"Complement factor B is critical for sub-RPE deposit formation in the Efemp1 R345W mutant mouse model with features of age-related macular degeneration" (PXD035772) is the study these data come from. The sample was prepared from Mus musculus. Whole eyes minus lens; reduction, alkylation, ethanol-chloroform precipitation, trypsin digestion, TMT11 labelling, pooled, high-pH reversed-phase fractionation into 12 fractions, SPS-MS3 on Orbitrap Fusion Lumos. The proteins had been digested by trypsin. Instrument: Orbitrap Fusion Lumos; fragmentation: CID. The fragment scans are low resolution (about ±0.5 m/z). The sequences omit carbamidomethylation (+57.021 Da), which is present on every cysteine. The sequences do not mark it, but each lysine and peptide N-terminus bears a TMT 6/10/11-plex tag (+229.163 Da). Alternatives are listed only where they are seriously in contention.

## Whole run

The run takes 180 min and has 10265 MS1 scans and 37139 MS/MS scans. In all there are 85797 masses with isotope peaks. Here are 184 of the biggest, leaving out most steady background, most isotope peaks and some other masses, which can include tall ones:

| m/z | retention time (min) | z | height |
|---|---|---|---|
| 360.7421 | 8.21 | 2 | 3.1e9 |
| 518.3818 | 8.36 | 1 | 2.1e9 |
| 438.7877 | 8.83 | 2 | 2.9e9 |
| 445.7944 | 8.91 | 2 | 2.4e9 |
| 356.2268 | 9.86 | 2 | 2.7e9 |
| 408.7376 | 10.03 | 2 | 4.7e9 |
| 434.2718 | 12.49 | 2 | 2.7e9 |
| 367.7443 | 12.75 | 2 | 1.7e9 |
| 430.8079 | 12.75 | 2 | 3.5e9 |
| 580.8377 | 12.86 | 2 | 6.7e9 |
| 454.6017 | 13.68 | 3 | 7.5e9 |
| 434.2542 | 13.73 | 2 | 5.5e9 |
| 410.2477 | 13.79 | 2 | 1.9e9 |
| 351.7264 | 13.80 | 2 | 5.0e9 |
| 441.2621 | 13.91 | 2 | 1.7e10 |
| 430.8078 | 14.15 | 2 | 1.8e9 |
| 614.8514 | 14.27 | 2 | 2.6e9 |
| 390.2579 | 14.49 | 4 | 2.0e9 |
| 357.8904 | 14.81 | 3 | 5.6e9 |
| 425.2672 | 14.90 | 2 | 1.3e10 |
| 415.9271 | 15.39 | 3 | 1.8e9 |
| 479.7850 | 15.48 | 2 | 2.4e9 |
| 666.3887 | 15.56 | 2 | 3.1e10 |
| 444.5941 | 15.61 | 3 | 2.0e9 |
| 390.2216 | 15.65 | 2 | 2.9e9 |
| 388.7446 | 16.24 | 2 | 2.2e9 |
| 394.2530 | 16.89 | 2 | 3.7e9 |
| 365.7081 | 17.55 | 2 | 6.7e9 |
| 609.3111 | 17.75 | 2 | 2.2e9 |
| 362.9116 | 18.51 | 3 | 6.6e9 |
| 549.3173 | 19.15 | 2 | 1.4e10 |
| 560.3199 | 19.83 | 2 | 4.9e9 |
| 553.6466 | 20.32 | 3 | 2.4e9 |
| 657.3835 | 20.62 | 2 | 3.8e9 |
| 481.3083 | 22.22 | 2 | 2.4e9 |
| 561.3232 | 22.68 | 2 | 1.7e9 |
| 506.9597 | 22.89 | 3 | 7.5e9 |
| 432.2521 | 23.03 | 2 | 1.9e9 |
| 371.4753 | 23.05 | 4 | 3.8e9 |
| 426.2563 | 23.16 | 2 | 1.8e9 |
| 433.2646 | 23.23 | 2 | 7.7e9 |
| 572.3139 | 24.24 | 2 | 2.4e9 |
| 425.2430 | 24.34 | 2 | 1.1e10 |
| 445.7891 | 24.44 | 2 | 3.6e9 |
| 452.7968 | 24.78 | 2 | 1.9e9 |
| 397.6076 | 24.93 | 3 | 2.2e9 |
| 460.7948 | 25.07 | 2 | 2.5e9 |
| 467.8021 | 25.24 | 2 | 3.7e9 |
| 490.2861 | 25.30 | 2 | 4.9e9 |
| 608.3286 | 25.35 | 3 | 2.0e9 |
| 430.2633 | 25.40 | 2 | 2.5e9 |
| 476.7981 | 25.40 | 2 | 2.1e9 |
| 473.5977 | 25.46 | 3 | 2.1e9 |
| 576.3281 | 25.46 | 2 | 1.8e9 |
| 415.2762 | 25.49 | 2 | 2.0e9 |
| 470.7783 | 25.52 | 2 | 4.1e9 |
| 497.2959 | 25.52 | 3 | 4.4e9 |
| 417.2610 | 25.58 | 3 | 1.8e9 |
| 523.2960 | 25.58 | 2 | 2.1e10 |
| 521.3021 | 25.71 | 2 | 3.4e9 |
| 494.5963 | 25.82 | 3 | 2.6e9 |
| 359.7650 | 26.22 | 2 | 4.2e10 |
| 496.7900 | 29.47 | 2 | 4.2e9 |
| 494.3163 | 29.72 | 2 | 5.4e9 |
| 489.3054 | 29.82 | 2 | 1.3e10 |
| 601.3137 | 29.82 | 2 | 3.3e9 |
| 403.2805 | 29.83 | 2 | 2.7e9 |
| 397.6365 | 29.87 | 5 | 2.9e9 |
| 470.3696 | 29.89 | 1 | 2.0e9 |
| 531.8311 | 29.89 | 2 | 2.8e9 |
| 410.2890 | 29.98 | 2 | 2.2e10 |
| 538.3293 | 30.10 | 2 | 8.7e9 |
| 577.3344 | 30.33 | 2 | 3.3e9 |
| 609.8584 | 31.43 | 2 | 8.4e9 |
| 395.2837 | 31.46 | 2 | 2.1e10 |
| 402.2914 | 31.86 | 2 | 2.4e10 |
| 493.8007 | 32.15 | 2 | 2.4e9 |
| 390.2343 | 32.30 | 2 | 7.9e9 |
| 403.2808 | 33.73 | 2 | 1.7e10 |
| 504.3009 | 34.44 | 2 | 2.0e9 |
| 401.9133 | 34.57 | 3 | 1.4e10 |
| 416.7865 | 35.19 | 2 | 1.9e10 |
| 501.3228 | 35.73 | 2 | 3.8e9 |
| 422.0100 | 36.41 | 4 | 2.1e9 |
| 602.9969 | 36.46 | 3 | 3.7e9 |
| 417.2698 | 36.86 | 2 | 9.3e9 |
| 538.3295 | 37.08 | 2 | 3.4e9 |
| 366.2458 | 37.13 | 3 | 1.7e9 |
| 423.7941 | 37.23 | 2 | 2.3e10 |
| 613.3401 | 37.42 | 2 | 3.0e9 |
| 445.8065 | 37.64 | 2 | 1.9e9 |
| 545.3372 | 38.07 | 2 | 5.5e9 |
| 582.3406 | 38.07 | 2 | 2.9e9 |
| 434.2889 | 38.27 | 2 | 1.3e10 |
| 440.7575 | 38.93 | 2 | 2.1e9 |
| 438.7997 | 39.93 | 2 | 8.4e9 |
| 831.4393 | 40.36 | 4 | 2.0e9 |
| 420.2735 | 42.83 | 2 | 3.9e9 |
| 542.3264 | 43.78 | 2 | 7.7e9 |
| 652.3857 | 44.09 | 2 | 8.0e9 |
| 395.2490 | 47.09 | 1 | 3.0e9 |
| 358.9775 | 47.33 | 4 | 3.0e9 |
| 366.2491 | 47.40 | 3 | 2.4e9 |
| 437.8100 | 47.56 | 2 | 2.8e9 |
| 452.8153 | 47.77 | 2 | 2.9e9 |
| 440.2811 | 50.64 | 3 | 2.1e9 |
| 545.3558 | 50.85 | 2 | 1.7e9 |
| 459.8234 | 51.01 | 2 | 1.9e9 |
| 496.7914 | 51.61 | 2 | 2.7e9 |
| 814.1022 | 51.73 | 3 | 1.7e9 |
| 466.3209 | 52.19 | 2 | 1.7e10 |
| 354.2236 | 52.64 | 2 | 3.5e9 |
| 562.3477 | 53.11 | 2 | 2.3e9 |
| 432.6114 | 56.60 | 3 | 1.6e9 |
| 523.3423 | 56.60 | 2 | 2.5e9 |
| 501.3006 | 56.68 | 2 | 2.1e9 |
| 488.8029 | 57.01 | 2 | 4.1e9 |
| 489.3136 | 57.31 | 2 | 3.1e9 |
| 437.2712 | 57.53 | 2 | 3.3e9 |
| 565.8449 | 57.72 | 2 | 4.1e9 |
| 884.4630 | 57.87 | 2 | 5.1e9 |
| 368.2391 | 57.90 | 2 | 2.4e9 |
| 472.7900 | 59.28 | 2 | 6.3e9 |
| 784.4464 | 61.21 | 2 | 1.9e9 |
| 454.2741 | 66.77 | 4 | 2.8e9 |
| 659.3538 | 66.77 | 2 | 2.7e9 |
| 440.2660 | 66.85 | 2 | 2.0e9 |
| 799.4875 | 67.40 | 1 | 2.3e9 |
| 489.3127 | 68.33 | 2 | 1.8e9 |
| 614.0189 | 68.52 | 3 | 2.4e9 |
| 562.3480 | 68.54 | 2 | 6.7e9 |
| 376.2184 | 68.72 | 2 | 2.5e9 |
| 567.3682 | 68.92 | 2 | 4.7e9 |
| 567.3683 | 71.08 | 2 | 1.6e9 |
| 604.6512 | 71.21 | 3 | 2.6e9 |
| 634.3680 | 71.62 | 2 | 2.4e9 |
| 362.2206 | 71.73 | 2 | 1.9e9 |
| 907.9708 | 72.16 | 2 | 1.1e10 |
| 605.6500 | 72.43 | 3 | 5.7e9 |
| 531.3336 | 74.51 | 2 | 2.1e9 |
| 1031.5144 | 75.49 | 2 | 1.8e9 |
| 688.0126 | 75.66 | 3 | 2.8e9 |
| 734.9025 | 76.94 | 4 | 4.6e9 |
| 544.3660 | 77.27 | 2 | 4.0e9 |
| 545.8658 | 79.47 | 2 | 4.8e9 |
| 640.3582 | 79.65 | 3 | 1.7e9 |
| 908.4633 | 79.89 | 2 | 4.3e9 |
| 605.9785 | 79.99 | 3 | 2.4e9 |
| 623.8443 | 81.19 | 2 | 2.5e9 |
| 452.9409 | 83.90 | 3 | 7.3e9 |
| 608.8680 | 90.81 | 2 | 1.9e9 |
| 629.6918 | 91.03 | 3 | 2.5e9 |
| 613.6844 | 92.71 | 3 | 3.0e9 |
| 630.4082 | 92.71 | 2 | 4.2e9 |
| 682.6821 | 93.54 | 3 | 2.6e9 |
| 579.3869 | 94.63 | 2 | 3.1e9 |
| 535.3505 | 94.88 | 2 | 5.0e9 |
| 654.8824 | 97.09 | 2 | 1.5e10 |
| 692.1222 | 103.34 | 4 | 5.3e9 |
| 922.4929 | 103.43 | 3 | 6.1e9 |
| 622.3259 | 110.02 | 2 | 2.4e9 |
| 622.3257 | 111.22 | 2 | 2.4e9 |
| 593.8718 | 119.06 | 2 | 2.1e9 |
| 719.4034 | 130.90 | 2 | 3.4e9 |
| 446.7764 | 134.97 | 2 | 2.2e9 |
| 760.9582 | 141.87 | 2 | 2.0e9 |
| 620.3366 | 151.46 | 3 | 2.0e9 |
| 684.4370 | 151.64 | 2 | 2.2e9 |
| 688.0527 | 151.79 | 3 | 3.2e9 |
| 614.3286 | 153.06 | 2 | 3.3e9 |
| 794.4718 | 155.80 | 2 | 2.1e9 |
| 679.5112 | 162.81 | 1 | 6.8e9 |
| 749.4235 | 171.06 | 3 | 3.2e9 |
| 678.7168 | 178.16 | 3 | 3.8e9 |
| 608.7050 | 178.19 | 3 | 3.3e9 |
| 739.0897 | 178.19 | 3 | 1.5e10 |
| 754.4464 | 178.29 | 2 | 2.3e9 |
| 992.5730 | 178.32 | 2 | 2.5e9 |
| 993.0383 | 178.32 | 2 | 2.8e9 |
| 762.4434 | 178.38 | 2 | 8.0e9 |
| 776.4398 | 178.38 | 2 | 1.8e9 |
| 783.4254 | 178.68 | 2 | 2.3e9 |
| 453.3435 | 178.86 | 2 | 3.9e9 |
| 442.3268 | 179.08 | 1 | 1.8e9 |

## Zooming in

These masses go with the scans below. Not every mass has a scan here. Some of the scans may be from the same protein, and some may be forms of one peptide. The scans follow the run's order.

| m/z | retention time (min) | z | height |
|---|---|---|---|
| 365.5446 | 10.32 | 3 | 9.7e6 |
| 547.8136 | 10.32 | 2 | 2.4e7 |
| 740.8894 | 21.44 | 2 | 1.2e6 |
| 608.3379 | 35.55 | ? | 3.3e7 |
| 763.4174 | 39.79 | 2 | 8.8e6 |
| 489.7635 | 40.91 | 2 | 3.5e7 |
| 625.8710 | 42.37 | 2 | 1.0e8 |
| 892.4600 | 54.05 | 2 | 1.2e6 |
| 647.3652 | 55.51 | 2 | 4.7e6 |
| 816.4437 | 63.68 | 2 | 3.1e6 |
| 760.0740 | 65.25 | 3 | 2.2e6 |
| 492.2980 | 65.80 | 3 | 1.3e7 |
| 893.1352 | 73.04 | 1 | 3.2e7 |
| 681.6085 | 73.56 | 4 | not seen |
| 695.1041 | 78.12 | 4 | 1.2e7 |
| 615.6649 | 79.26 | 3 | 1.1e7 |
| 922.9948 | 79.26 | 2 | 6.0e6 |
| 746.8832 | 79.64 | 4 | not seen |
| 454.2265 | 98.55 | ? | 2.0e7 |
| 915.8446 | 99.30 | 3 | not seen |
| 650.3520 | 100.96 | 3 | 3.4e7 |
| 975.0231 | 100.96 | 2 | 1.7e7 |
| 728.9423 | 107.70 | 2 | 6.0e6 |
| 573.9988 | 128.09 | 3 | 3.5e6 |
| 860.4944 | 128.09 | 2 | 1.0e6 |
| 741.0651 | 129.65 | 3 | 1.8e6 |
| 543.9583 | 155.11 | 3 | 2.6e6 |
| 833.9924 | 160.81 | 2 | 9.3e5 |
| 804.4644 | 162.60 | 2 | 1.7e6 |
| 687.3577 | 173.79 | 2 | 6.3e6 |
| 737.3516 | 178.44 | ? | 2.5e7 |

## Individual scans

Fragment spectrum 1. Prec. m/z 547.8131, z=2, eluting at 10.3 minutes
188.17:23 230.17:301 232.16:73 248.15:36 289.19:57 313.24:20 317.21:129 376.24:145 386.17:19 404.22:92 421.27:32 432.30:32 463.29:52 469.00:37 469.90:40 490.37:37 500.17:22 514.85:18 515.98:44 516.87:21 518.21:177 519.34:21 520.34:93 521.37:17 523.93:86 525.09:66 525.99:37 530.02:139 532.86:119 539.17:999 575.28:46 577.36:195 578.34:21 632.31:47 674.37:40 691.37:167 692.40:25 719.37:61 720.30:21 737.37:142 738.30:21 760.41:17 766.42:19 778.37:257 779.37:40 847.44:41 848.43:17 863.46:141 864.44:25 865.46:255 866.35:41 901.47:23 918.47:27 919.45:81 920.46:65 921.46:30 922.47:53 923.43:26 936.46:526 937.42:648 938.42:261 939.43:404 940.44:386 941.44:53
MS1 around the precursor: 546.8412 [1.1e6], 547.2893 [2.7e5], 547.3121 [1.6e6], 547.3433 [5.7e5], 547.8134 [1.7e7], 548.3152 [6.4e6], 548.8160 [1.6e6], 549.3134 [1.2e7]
Top candidate: SSNGGSK (99%)
From: E3 ubiquitin-protein ligase UBR4 (Ubr4, A2AN08)
Fragment annotation: b1 317.21, y1 or a2 376.24, b2-H2O 386.17, b2 404.22, y2 463.29, a3 490.37, b3-H2O 500.17, b3 518.21, b3 M+1 519.34, y3 520.34, y3 M+1 521.37, precursor-H2O²⁺ 539.17, b4 575.28, y4 577.36, y4 M+1 578.34, b5 632.31, y5-NH3 674.37, y5 691.37, y5 M+1 692.40, b6 719.37, b6 M+1 720.30, y6-H2O 760.41, y6 778.37, y6 M+1 779.37

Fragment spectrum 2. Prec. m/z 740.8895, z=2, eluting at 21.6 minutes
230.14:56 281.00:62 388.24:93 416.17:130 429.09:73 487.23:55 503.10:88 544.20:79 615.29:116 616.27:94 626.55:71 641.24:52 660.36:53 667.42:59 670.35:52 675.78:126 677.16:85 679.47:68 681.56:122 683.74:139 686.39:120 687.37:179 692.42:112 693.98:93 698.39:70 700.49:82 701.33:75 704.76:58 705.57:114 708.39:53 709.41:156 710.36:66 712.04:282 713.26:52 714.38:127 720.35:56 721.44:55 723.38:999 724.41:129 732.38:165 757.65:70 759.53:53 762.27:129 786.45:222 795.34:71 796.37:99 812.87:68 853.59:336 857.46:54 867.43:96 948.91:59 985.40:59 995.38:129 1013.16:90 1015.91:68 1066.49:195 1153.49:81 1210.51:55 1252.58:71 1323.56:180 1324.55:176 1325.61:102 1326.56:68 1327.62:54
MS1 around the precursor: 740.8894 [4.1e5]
Top candidate: GEAGAAGPSGPAGPR (90%)
From: Collagen alpha-2(I) chain (Col1a2, Q01149)
Fragment annotation: a2 388.24, b2 416.17, b3 487.23, b4 544.20, b5 615.29, y7 641.24, b6 686.39, y8-H2O 720.35, y9 795.34

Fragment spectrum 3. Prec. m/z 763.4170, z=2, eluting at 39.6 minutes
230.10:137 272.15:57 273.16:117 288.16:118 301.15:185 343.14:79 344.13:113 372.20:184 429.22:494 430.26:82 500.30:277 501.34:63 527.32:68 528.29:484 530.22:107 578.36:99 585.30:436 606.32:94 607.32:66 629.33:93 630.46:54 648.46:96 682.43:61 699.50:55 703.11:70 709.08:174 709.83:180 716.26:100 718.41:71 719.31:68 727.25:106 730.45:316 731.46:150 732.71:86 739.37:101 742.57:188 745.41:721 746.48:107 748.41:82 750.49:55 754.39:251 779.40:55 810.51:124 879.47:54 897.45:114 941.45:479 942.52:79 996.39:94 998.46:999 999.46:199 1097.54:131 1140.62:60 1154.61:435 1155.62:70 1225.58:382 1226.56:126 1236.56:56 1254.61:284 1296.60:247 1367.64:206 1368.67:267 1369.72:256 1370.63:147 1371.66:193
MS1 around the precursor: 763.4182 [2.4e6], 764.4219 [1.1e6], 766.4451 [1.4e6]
Top candidate: AAGVGPGASVGSNPR (99%)
From: Tight junction protein ZO-3 (Tjp3, Q9QXY1)
Fragment annotation: y2 272.15, a1 273.16, b1 301.15, a2 344.13, b2 372.20, b3 429.22, b3 M+1 430.26, a4 500.30, b4 528.29, y5 530.22, b5 585.30, y6 629.33, b6 682.43, y7 716.26, b7 739.37, precursor-H2O²⁺ 754.39, b8 810.51, b9-H2O 879.47, b9 897.45, y10 941.45, y10 M+1 942.52, b10 996.39, y11 998.46, y11 M+1 999.46, y12 1097.54, b12 1140.62, y13 1154.61, y13 M+1 1155.62, y14 1225.58, y14 M+1 1226.56, b13-H2O 1236.56, b13 1254.61

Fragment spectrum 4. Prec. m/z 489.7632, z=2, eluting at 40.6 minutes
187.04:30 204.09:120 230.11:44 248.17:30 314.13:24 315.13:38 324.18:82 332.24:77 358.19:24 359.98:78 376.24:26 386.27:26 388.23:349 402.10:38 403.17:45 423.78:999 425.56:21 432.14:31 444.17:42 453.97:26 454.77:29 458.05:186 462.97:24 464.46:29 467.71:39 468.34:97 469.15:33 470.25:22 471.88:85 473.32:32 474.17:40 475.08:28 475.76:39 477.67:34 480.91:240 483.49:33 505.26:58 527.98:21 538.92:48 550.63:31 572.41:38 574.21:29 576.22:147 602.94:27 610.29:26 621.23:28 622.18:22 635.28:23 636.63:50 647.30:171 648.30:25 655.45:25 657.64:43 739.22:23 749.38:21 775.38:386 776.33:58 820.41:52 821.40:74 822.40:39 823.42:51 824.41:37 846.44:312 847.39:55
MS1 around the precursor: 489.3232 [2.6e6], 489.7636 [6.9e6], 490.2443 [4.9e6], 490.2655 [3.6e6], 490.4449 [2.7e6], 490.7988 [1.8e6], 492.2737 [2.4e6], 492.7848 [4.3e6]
Top candidate: QFAAQAN (99%)
From: Alpha-actinin-2 (Actn2, Q9JI91) (or a close relative)
Fragment annotation: y2-NH3 187.04, y2 204.09, y3-H2O 314.13, y3-NH3 315.13, y3 332.24, b1 358.19, y4 403.17, y5 474.17, precursor-H2O²⁺ 480.91, b2 505.26, b3 576.22, y6 621.23, b4 647.30, b4 M+1 648.30, b5 775.38, b5 M+1 776.33, b6 846.44, b6 M+1 847.39

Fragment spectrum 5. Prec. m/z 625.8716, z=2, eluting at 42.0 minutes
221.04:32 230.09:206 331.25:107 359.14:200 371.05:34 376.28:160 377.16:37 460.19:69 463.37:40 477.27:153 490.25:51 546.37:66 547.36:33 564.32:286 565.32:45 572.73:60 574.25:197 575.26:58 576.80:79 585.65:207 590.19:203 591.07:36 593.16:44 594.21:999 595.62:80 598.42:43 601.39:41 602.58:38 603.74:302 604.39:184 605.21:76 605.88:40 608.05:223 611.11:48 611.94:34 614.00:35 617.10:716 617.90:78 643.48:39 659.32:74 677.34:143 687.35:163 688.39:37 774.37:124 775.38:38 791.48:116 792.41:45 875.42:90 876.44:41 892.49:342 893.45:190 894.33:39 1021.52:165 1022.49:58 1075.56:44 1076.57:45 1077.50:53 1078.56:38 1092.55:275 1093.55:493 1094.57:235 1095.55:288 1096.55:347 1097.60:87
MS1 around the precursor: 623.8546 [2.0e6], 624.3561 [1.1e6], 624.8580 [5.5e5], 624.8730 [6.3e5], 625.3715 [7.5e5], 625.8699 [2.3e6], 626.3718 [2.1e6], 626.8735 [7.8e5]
Top candidate: ETNLSTK (99%)
From: Envoplakin (Evpl, Q9D952)
Fragment annotation: a1 331.25, b1 359.14, y1 376.28, y1 M+1 377.16, b2 460.19, y2 477.27, y3 564.32, y3 M+1 565.32, b3 574.25, b3 M+1 575.26, precursor-H2O²⁺ 617.10, y4 677.34, b4 687.35, b4 M+1 688.39, b5 774.37, b5 M+1 775.38, y5 791.48, y5 M+1 792.41, b6 875.42, b6 M+1 876.44, y6 892.49, y6 M+1 893.45

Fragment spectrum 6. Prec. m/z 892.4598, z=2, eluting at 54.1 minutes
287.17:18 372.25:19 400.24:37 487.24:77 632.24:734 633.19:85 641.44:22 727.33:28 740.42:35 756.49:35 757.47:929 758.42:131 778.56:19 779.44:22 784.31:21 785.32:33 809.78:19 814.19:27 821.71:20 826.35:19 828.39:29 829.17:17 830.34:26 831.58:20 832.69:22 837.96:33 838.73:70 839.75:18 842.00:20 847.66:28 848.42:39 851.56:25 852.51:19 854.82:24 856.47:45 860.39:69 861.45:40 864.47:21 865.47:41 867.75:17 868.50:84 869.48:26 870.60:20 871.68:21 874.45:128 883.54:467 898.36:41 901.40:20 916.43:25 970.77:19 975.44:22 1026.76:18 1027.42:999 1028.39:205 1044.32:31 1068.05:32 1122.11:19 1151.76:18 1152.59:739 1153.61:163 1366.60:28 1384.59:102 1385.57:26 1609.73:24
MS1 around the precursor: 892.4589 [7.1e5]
Top candidate: GIP[Oxidation]GAVGAP[Oxidation]GP[Oxidation]AGASGDR (40%)
From: Collagen alpha-2(I) chain (Col1a2, Q01149), if the peptide is right
Fragment annotation: b1 287.17, a2 372.25, b2 400.24, y5-H2O 487.24, b5 641.44, b6 740.42, b7-H2O 779.44, y9-H2O 785.32, b8 868.50, b8 M+1 869.48, precursor-H2O²⁺ 883.54, y10-H2O 898.36, y10 916.43, y12-NH3 1027.42, y12-NH3 M+1 1028.39, y12 1044.32, y16-H2O 1366.60, y16 1384.59, y16 M+1 1385.57, b17 1609.73

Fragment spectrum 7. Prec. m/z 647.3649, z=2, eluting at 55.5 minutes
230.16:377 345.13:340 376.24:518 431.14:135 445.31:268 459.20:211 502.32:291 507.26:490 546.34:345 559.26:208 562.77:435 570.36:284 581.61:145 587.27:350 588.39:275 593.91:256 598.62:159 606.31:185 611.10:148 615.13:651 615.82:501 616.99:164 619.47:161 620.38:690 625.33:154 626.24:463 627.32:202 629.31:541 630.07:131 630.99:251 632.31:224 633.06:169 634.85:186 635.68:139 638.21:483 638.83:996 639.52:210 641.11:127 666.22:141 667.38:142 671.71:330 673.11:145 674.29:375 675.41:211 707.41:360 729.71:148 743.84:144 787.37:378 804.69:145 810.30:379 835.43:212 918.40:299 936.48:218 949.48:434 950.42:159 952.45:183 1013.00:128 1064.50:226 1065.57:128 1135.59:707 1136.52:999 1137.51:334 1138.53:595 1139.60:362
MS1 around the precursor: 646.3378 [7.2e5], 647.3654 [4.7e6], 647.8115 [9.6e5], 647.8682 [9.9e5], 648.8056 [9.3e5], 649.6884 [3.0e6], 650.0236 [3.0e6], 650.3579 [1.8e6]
Top candidate: DNQSIMK (99%)
From: Collagen alpha-5(VI) chain (Col6a5, A6H584)
Fragment annotation: b1 345.13, y1 376.24, a2 431.14, b2 459.20, y2 507.26, a3 559.26, b3 587.27, y3 620.38, precursor-H2O²⁺ 638.21, b4 674.29, b4 M+1 675.41, y4 707.41, b5 787.37, y5 835.43, b6 918.40, y6 949.48, y6 M+1 950.42

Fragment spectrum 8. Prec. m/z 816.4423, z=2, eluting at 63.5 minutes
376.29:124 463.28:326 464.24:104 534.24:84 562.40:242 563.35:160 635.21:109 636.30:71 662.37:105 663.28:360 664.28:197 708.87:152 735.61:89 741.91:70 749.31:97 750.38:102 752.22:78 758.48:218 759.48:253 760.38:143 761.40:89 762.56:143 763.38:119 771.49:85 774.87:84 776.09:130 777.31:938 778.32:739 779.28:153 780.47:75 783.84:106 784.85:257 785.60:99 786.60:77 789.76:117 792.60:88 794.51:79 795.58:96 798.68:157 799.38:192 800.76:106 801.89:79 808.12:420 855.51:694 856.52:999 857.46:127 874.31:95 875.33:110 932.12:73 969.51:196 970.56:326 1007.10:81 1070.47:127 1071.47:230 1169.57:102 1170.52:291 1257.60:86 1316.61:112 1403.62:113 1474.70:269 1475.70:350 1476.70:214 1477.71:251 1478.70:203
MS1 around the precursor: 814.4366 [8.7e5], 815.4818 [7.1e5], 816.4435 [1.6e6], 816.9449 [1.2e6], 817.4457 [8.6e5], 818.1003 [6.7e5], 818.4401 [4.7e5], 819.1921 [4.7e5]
Top candidate: SGCENPPVVSK (99%)
From: TOX high mobility group box family member 4 (Tox4, Q8BU11)
Fragment annotation: y1 376.29, y2 463.28, y2 M+1 464.24, b3 534.24, y3 562.40, a4 635.21, b4 663.28, b4 M+1 664.28, a5 749.31, y5 758.48, b5 777.31, y6 855.51, b6 874.31, y7 969.51, b8 1070.47, b9 1169.57

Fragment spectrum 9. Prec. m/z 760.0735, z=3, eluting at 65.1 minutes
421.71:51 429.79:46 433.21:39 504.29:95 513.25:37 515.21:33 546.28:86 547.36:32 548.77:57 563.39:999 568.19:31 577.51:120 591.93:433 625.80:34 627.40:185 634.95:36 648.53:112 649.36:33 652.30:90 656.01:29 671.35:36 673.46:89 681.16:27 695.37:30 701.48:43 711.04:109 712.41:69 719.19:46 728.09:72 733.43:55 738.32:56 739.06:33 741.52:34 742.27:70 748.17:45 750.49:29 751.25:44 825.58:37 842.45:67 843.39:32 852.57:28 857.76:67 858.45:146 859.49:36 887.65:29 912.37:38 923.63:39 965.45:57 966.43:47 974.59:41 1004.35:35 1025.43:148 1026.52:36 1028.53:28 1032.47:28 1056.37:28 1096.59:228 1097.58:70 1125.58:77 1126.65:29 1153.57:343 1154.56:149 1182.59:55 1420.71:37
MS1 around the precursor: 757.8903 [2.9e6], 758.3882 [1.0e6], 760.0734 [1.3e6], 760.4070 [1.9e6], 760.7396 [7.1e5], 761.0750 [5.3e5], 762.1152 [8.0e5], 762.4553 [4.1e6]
Top candidate: TGP[Oxidation]P[Oxidation]GPSGIAGPP[Oxidation]GP[Oxidation]P[Oxidation]GAAGK (60%) or TGPP[Oxidation]GP[Oxidation]SGIAGPP[Oxidation]GP[Oxidation]P[Oxidation]GAAGK (10%)
Localization is not certain.
From: Collagen alpha-2(I) chain (Col1a2, Q01149), if the peptide is right
Fragment annotation, assuming the first: y2 433.21, y3 504.29, b10²⁺ 548.77, y10²⁺ 563.39, b11²⁺ 577.51, y11²⁺ 591.93, b12²⁺ 625.80, y12²⁺ 627.40, b5 671.35, b13-H2O²⁺ 673.46, b14²⁺ 711.04, y14²⁺ 712.41, b17²⁺ 852.57, y7 858.45, y7 M+1 859.49, b8 912.37, b19²⁺ 923.63, y20²⁺ 974.59, b9 1025.43, b9 M+1 1026.52, y9 1028.53, b10 1096.59, b10 M+1 1097.58, y10 1125.58, y10 M+1 1126.65, b11 1153.57, b11 M+1 1154.56, y11 1182.59, b14 1420.71

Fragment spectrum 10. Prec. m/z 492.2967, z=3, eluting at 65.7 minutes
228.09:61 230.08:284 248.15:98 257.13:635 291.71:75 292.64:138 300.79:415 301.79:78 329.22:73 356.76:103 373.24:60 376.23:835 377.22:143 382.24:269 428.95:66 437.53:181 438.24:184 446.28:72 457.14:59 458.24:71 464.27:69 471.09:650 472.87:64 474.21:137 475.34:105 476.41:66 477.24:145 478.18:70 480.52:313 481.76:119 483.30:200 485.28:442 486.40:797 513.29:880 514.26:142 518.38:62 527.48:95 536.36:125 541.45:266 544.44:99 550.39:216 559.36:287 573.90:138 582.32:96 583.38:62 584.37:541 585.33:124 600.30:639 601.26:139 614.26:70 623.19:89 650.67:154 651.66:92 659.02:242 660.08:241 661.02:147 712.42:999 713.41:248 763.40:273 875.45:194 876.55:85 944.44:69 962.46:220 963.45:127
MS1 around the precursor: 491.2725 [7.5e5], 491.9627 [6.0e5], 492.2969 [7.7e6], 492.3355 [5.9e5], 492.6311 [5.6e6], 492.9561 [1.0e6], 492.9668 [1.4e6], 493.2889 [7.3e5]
Top candidate: VGVVQYSHK (99%)
From: Collagen alpha-5(VI) chain (Col6a5, A6H584)
Fragment annotation: y2²⁺ 257.13, b4²⁺ 292.64, y3²⁺ 300.79, b1 329.22, b5²⁺ 356.76, y4-H2O²⁺ 373.24, y1 376.23, y1 M+1 377.22, y4²⁺ 382.24, b6²⁺ 438.24, y5²⁺ 446.28, b7-H2O²⁺ 472.87, b3 485.28, precursor-H2O³⁺ 486.40, y2 513.29, y2 M+1 514.26, b8-H2O²⁺ 541.45, b8²⁺ 550.39, y8²⁺ 573.90, y3-H2O 582.32, b4 584.37, b4 M+1 585.33, y3 600.30, y3 M+1 601.26, b5 712.42, b5 M+1 713.41, y4 763.40, b6 875.45, b6 M+1 876.55, b7-H2O 944.44, b7 962.46, b7 M+1 963.45

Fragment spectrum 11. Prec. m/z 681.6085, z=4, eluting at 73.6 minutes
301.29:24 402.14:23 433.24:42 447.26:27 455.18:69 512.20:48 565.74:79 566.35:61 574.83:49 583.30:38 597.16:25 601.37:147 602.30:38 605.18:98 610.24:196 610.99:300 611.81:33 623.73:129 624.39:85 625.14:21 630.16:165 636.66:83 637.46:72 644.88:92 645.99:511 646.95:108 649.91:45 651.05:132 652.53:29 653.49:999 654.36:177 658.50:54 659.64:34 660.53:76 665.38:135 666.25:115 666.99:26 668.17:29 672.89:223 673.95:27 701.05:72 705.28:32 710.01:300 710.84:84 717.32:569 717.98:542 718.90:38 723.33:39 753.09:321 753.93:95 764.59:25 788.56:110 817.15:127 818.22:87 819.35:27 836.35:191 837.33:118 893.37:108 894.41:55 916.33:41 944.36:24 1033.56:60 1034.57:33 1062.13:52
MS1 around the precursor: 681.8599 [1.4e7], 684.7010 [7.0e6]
Top candidate: unidentified

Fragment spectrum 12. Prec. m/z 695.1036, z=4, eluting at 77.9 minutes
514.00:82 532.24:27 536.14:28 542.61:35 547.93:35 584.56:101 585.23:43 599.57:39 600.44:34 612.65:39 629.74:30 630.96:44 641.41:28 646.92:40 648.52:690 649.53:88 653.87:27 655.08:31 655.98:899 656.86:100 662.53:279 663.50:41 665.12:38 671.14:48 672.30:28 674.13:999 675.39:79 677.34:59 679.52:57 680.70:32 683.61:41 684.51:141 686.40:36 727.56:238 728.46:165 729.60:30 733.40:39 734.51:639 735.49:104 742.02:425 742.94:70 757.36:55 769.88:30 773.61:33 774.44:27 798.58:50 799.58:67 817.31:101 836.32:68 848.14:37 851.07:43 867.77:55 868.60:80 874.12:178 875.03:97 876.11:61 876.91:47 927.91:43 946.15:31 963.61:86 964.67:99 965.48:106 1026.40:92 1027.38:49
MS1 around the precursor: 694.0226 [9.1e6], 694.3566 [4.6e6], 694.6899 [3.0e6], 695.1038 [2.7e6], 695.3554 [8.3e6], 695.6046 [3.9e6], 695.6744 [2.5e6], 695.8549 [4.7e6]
Top candidate: GSTGPAGIRGPN[Deamidated]GDAGRP[Oxidation]GEPGLMGPR (85%) or GSTGPAGIRGPN[Deamidated]GDAGRPGEP[Oxidation]GLMGPR (10%)
Localization is not certain.
From: Collagen alpha-2(I) chain (Col1a2, Q01149)
Fragment annotation, assuming the first: b4 532.24, y18³⁺ or b17³⁺ 584.56, b12²⁺ 648.52, y13²⁺ 655.98, b20³⁺ 684.51, y7 727.56, b14²⁺ 734.51, y15²⁺ 742.02, b7 757.36, b24³⁺ 817.31, b26³⁺ 868.60, y10 or b9 1026.40

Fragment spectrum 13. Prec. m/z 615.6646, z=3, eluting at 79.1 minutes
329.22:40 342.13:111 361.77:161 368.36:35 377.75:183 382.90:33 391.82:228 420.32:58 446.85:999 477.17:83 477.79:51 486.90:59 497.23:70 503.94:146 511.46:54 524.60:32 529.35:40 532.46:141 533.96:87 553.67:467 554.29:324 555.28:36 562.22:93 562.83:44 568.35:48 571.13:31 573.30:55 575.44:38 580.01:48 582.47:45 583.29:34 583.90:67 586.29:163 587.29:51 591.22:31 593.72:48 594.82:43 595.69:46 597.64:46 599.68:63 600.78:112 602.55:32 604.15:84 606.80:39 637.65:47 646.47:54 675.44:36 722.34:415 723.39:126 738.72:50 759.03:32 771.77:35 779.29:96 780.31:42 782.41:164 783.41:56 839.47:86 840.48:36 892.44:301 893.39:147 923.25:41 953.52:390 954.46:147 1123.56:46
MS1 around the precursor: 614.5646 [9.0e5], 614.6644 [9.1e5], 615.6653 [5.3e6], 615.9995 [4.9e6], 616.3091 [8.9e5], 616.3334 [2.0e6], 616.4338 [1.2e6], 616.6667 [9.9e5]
Top candidate: GELGPVGNP[Oxidation]GPAGPAGPR (90%)
From: Collagen alpha-2(I) chain (Col1a2, Q01149)
Fragment annotation: y3 329.22, b5²⁺ 342.13, y8²⁺ 361.77, b6²⁺ 391.82, y10²⁺ 446.85, y5 497.23, y11²⁺ 503.94, b3 529.35, y12²⁺ 532.46, b9²⁺ 533.96, y6 554.29, y6 M+1 555.28, b10²⁺ 562.22, b4-H2O 568.35, b4 586.29, b4 M+1 587.29, b12²⁺ 646.47, y8 722.34, b15²⁺ 759.03, y9 779.29, y9 M+1 780.31, b6 782.41, b6 M+1 783.41, b7 839.47, b7 M+1 840.48, y10 892.44, y10 M+1 893.39, b8 953.52, b8 M+1 954.46, b10 1123.56

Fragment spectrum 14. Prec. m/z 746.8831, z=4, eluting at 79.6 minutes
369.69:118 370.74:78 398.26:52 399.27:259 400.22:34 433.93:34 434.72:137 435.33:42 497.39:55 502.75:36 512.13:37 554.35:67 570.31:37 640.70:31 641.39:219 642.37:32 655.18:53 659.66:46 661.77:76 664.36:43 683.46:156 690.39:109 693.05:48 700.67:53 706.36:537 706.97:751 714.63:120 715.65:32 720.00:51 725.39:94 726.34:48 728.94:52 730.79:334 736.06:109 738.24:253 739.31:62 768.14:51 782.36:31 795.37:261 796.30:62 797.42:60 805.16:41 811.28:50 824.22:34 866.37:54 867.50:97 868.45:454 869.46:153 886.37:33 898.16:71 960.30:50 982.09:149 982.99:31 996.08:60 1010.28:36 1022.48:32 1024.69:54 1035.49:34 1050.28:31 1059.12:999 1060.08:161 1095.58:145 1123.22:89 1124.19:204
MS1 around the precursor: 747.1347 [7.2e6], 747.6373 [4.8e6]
Top candidate: GIP[Oxidation]GAVGAPGPAGASGDRGEAGAAGPSGPAGPR (70%)
From: Collagen alpha-2(I) chain (Col1a2, Q01149), if the peptide is right
Fragment annotation: y8²⁺ 369.69, b7²⁺ 399.27, b8²⁺ 434.72, y5 497.39, y6 554.35, b4 570.31, b5 or y7 641.39, y25³⁺ 706.36, y8 738.24, y8 M+1 739.31, y9 795.37, y9 M+1 796.30, y10 866.37, b18²⁺ 867.50, b8 868.45, y23²⁺ 982.09, b21²⁺ 996.08, b10 1022.48, y25²⁺ 1059.12, b24²⁺ 1095.58, y27²⁺ 1123.22, b25²⁺ 1124.19

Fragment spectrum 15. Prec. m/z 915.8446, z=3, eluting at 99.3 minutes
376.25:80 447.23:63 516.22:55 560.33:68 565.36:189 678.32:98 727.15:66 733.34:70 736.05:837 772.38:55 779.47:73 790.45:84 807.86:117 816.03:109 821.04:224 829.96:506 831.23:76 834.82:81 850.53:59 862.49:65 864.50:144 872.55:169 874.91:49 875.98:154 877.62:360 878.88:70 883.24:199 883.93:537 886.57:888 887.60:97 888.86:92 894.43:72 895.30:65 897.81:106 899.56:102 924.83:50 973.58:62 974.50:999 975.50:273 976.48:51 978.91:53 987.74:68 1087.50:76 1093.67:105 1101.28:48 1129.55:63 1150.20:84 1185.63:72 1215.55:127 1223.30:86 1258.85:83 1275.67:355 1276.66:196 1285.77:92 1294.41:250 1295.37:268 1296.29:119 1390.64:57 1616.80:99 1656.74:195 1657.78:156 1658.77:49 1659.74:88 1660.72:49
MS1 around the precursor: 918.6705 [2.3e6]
Top candidate: ASQQQKPEDSTIPSTELAK (99%)
From: 26S proteasome non-ATPase regulatory subunit 8 (Psmd8, Q9CX56)
Fragment annotation: y1 376.25, y2 447.23, b3 516.22, y3 560.33, b6²⁺ 565.36, b8²⁺ 678.32, b9²⁺ 736.05, b5 772.38, b10²⁺ 779.47, y5 790.45, y18³⁺ 816.03, b11-H2O²⁺ 821.04, b11²⁺ 829.96, y6 877.62, b12²⁺ 886.57, y7 974.50, y7 M+1 975.50, y14²⁺ 987.74, y8 1087.50, b16²⁺ 1093.67, b6 1129.55, b17²⁺ 1150.20, b18²⁺ 1185.63, y18²⁺ 1223.30, y10 1275.67, y10 M+1 1276.66, y11 1390.64, y13 1616.80

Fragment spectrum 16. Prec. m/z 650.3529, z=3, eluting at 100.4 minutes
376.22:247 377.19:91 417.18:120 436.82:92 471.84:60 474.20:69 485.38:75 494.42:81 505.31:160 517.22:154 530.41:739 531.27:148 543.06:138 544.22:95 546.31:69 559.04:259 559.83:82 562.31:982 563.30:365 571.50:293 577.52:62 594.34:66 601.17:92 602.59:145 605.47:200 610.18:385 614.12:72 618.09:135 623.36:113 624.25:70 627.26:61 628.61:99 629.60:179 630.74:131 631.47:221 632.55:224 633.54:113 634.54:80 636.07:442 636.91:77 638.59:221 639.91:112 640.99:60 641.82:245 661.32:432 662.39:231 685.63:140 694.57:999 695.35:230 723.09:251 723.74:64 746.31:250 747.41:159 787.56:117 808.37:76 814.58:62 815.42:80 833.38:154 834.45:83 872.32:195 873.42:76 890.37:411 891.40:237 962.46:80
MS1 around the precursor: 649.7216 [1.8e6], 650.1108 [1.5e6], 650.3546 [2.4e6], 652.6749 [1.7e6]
Top candidate: TGETGASGPPGFVGEK (99%)
From: Collagen alpha-2(I) chain (Col1a2, Q01149)
Fragment annotation: y1 376.22, y1 M+1 377.19, b8-H2O²⁺ 436.82, b9-H2O²⁺ 485.38, b9²⁺ 494.42, y2 505.31, b3 517.22, y8²⁺ 530.41, y9²⁺ 559.04, y3 562.31, y3 M+1 563.30, b11²⁺ 571.50, y10²⁺ 602.59, y4 661.32, y4 M+1 662.39, b13²⁺ 694.57, b14²⁺ 723.09, b6 746.31, b15²⁺ 787.56, y5 808.37, b7-H2O 815.42, b7 833.38, b7 M+1 834.45, b8 890.37, b8 M+1 891.40, y7 962.46

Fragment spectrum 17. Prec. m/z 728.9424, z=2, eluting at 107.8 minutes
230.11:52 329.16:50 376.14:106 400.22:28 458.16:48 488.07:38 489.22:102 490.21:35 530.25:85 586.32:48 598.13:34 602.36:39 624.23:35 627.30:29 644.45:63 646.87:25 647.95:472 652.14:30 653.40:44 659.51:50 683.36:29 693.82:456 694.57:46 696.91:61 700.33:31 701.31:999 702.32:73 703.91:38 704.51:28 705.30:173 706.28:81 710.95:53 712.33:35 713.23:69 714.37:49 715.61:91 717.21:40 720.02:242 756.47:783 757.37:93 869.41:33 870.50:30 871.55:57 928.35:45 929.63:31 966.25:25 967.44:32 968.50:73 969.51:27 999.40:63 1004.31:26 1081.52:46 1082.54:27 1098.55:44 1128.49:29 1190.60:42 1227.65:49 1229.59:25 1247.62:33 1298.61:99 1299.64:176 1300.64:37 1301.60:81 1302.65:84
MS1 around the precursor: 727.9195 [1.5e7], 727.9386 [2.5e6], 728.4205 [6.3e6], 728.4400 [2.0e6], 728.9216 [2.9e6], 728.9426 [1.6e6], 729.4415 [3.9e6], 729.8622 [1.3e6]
Top candidate: VEQDPGLLK (99%)
From: Envoplakin (Evpl, Q9D952)
Fragment annotation: b1 329.16, y1 376.14, b2 458.16, y2 489.22, y2 M+1 490.21, b3 586.32, y3 602.36, y4 659.51, b4-H2O 683.36, b4 701.31, b4 M+1 702.32, precursor-H2O²⁺ 720.02, y5 756.47, y5 M+1 757.37, y6 871.55, b7 968.50, b7 M+1 969.51, b8 1081.52, b8 M+1 1082.54, y8 1128.49

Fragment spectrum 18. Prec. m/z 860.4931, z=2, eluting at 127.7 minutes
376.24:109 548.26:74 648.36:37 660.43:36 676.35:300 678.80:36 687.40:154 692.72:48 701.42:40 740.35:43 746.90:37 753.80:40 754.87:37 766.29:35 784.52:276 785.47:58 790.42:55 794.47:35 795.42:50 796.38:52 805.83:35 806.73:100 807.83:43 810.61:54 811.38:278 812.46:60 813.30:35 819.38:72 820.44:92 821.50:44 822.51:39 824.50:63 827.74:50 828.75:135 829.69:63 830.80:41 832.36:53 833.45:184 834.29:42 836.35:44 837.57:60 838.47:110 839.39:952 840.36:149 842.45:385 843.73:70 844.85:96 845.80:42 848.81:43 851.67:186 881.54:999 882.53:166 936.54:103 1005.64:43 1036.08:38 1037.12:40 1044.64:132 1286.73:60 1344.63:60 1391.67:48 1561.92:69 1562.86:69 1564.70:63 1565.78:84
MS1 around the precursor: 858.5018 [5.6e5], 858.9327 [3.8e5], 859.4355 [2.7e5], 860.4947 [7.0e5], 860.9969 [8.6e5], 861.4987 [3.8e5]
Top candidate: GFNQYPPPTLK (99%)
From: Collagen alpha-5(VI) chain (Col6a5, A6H584)
Fragment annotation: y1 376.24, b3 548.26, a4 648.36, b4 676.35, y4 687.40, y5 784.52, y5 M+1 785.47, a5 811.38, b5 839.39, b5 M+1 840.36, precursor-H2O²⁺ 851.67, y6 881.54, y6 M+1 882.53, b6 936.54, y7 1044.64, y9 1286.73, b10 1344.63

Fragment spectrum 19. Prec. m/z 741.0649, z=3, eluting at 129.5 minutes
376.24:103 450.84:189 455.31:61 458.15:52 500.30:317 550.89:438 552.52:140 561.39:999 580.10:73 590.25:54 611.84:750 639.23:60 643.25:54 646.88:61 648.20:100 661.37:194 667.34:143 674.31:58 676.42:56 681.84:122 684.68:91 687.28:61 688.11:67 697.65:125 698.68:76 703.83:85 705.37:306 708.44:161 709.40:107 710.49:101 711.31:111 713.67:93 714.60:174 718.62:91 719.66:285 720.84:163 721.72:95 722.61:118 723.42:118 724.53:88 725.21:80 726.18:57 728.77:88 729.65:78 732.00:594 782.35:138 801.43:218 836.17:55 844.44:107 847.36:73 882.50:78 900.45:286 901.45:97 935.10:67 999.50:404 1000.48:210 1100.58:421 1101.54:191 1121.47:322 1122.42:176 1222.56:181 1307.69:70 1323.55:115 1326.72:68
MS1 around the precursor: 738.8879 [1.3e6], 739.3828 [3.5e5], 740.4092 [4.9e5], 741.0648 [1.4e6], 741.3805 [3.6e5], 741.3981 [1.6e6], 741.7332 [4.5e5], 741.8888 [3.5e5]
Top candidate: LSEEIVVTPNQDSGM[Oxidation]K (99%)
From: Zinc finger CCCH domain-containing protein 14 (Zc3h14, Q8BJ05)
Fragment annotation: y1 376.24, b6²⁺ 450.84, b7²⁺ 500.30, b8²⁺ 550.89, y8²⁺ 561.39, b9-H2O²⁺ 590.25, y9²⁺ 611.84, y10²⁺ 661.37, y4 667.34, y11²⁺ or b11-H2O²⁺ 711.31, y5 782.35, b5 801.43, b6-H2O 882.50, b6 900.45, b6 M+1 901.45, b7 999.50, b7 M+1 1000.48, b8 1100.58, b8 M+1 1101.54, y8 1121.47, y8 M+1 1122.42, y9 1222.56

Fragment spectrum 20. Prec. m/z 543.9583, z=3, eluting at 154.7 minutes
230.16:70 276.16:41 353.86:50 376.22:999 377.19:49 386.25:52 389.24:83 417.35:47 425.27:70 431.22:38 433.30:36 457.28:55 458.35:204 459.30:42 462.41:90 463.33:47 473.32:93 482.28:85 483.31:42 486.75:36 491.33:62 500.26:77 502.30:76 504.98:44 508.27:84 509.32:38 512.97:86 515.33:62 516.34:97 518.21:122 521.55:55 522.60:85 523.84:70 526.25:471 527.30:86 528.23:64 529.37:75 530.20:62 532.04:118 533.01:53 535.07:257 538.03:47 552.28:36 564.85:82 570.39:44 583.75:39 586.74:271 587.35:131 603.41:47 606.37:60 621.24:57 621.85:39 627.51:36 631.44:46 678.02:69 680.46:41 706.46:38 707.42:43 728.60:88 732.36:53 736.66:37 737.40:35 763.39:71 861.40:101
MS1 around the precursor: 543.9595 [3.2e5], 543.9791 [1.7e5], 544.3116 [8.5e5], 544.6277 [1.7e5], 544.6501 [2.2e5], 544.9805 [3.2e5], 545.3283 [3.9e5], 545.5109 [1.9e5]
Top candidate: GFTATCGGFLITR (90%)
From: Mast cell protease 4 (Mcpt4, P21812)
Fragment annotation: y2 276.16, y3 389.24, y8²⁺ 462.41, b8-H2O²⁺ 482.28, y4 502.30, y9²⁺ 512.97, b3 535.07, b9²⁺ 564.85, b4 606.37, y6 706.46, b5 707.42, b12²⁺ 728.60, y7 763.39

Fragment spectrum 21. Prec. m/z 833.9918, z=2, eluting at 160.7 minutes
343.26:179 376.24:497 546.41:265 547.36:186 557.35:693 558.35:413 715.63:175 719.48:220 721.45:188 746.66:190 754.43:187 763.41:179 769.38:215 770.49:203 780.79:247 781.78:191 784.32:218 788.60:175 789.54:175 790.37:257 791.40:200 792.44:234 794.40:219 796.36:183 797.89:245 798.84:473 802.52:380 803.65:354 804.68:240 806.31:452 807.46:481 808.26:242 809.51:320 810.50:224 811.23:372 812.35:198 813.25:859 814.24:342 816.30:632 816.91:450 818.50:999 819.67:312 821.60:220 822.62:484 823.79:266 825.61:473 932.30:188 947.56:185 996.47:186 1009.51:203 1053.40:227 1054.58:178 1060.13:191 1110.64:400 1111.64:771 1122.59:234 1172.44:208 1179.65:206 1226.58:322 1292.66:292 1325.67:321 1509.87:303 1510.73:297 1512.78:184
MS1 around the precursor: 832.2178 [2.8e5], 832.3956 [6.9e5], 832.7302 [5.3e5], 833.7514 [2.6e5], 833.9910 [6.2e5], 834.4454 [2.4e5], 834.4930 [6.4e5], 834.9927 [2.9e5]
Top candidate: LVDSSNYLGIK (35%)
From: Collagen alpha-5(VI) chain (Col6a5, A6H584), if the peptide is right
Fragment annotation: b1 343.26, y1 376.24, y3 546.41, b3 557.35, y5 822.62, y5 M+1 823.79, y8 1110.64

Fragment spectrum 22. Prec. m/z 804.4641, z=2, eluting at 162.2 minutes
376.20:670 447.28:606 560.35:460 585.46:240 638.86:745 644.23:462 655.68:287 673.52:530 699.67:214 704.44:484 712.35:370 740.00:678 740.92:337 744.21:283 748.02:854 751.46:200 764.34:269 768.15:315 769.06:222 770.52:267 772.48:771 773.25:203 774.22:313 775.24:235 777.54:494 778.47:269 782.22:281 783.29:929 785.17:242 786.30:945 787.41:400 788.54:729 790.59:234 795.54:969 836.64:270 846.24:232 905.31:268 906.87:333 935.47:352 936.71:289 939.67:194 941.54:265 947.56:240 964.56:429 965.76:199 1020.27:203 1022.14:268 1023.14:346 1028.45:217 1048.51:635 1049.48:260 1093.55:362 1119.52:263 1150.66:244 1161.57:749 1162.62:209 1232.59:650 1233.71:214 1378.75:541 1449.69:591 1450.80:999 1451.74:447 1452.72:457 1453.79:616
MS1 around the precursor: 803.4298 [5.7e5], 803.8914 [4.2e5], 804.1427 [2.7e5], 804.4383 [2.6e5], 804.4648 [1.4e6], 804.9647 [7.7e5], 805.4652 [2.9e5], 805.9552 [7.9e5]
Top candidate: PGMEQYLLAK (99%)
From: Sorting nexin-9 (Snx9, Q91VH2)
Fragment annotation: y1 376.20, y2 447.28, y3 560.35, b4 644.23, y4 673.52, b5 772.48, precursor-H2O²⁺ 795.54, y5 836.64, b6 935.47, y6-NH3 947.56, y6 964.56, b7 1048.51, b7 M+1 1049.48, y7 1093.55, b8 1161.57, b8 M+1 1162.62, b9 1232.59, b9 M+1 1233.71

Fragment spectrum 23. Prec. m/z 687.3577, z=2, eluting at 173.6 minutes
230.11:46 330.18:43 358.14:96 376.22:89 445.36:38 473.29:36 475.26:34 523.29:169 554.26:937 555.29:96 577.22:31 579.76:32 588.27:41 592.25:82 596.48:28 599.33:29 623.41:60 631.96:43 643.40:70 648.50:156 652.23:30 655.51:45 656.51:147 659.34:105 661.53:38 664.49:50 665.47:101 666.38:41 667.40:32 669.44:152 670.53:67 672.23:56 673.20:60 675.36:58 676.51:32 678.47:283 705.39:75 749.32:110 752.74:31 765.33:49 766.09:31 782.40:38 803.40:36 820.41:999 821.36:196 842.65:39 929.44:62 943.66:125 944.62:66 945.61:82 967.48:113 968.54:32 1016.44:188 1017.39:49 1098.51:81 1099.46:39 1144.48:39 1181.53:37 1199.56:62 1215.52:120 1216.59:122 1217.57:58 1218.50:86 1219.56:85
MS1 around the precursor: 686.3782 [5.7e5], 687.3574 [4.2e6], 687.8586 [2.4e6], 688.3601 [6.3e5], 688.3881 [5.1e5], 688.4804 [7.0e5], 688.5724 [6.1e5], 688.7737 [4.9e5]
Top candidate: QSFIDFMTR (99%)
From: Alpha-actinin-2 (Actn2, Q9JI91)
Fragment annotation: a1 330.18, b1 358.14, b2 445.36, y4 554.26, y4 M+1 555.29, b3 592.25, y5-NH3 652.23, y5 669.44, y5 M+1 670.53, precursor-H2O²⁺ 678.47, b4 705.39, y6-NH3 765.33, y6 782.40, b5-NH3 803.40, b5 820.41, b5 M+1 821.36, y7 929.44, b6 967.48, b6 M+1 968.54, y8 1016.44, y8 M+1 1017.39, b7 1098.51, b7 M+1 1099.46, b8-H2O 1181.53, b8 1199.56

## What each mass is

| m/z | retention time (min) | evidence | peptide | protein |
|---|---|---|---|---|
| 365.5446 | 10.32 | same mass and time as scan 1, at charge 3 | SSNGGSK | Ubr4 |
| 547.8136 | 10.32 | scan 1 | SSNGGSK | Ubr4 |
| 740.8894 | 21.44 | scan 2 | GEAGAAGPSGPAGPR | Col1a2 |
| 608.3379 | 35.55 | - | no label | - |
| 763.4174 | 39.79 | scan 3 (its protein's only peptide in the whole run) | AAGVGPGASVGSNPR | Tjp3 (rests on one peptide) |
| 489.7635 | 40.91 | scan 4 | QFAAQAN | Actn2 (or a close relative) |
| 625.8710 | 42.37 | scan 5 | ETNLSTK | Evpl |
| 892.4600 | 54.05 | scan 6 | GIP[Oxidation]GAVGAP[Oxidation]GP[Oxidation]AGASGDR (only a guess) | Col1a2, if the peptide is right |
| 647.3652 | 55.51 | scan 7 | DNQSIMK | Col6a5 |
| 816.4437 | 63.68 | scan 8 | SGCENPPVVSK | Tox4 |
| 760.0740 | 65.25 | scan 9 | TGP[Oxidation]P[Oxidation]GPSGIAGPP[Oxidation]GP[Oxidation]P[Oxidation]GAAGK (uncertain) | Col1a2, if the peptide is right |
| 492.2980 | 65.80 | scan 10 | VGVVQYSHK | Col6a5 |
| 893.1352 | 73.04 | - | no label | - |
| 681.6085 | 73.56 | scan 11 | no label | - |
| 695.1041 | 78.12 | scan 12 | GSTGPAGIRGPN[Deamidated]GDAGRP[Oxidation]GEPGLMGPR (site uncertain) | Col1a2 |
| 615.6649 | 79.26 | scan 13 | GELGPVGNP[Oxidation]GPAGPAGPR | Col1a2 |
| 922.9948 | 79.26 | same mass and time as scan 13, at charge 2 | GELGPVGNP[Oxidation]GPAGPAGPR | Col1a2 |
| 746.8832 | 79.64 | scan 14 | GIP[Oxidation]GAVGAPGPAGASGDRGEAGAAGPSGPAGPR (uncertain) | Col1a2, if the peptide is right |
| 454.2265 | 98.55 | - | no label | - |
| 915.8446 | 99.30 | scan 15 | ASQQQKPEDSTIPSTELAK | Psmd8 |
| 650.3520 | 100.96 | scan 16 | TGETGASGPPGFVGEK | Col1a2 |
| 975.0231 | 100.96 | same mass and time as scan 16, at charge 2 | TGETGASGPPGFVGEK | Col1a2 |
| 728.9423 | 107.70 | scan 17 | VEQDPGLLK | Evpl |
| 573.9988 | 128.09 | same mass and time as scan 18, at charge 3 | GFNQYPPPTLK | Col6a5 |
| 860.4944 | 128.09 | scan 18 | GFNQYPPPTLK | Col6a5 |
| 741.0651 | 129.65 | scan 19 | LSEEIVVTPNQDSGM[Oxidation]K | Zc3h14 |
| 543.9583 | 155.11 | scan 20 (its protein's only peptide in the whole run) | GFTATCGGFLITR | Mcpt4 (rests on one peptide) |
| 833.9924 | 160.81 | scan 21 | LVDSSNYLGIK (only a guess) | Col6a5, if the peptide is right |
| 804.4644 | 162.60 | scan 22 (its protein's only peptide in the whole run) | PGMEQYLLAK | Snx9 (rests on one peptide) |
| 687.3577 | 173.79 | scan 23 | QSFIDFMTR | Actn2 |
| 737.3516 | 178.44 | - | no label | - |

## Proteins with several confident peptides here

- Scans 2, 12, 13 and 16: 4 peptides of Collagen alpha-2(I) chain (Col1a2, Q01149). These scans cover residues 271-288, 430-456, 700-714 and 837-852 of its 1372 residues. Scans 6, 9 and 14 may belong here too.
- Scans 4 and 23: 2 peptides of Alpha-actinin-2 (Actn2, Q9JI91). These scans cover residues 641-647 and 812-820 of its 894 residues. 1 of the peptides could also come from a close relative.
- Scans 5 and 17: 2 peptides of Envoplakin (Evpl, Q9D952). These scans cover residues 1143-1151 and 1680-1686 of its 2035 residues.
- Scans 7, 10 and 18: 3 peptides of Collagen alpha-5(VI) chain (Col6a5, A6H584). These scans cover residues 513-521, 2068-2074 and 2196-2206 of its 2640 residues. Scan 21 may belong here too.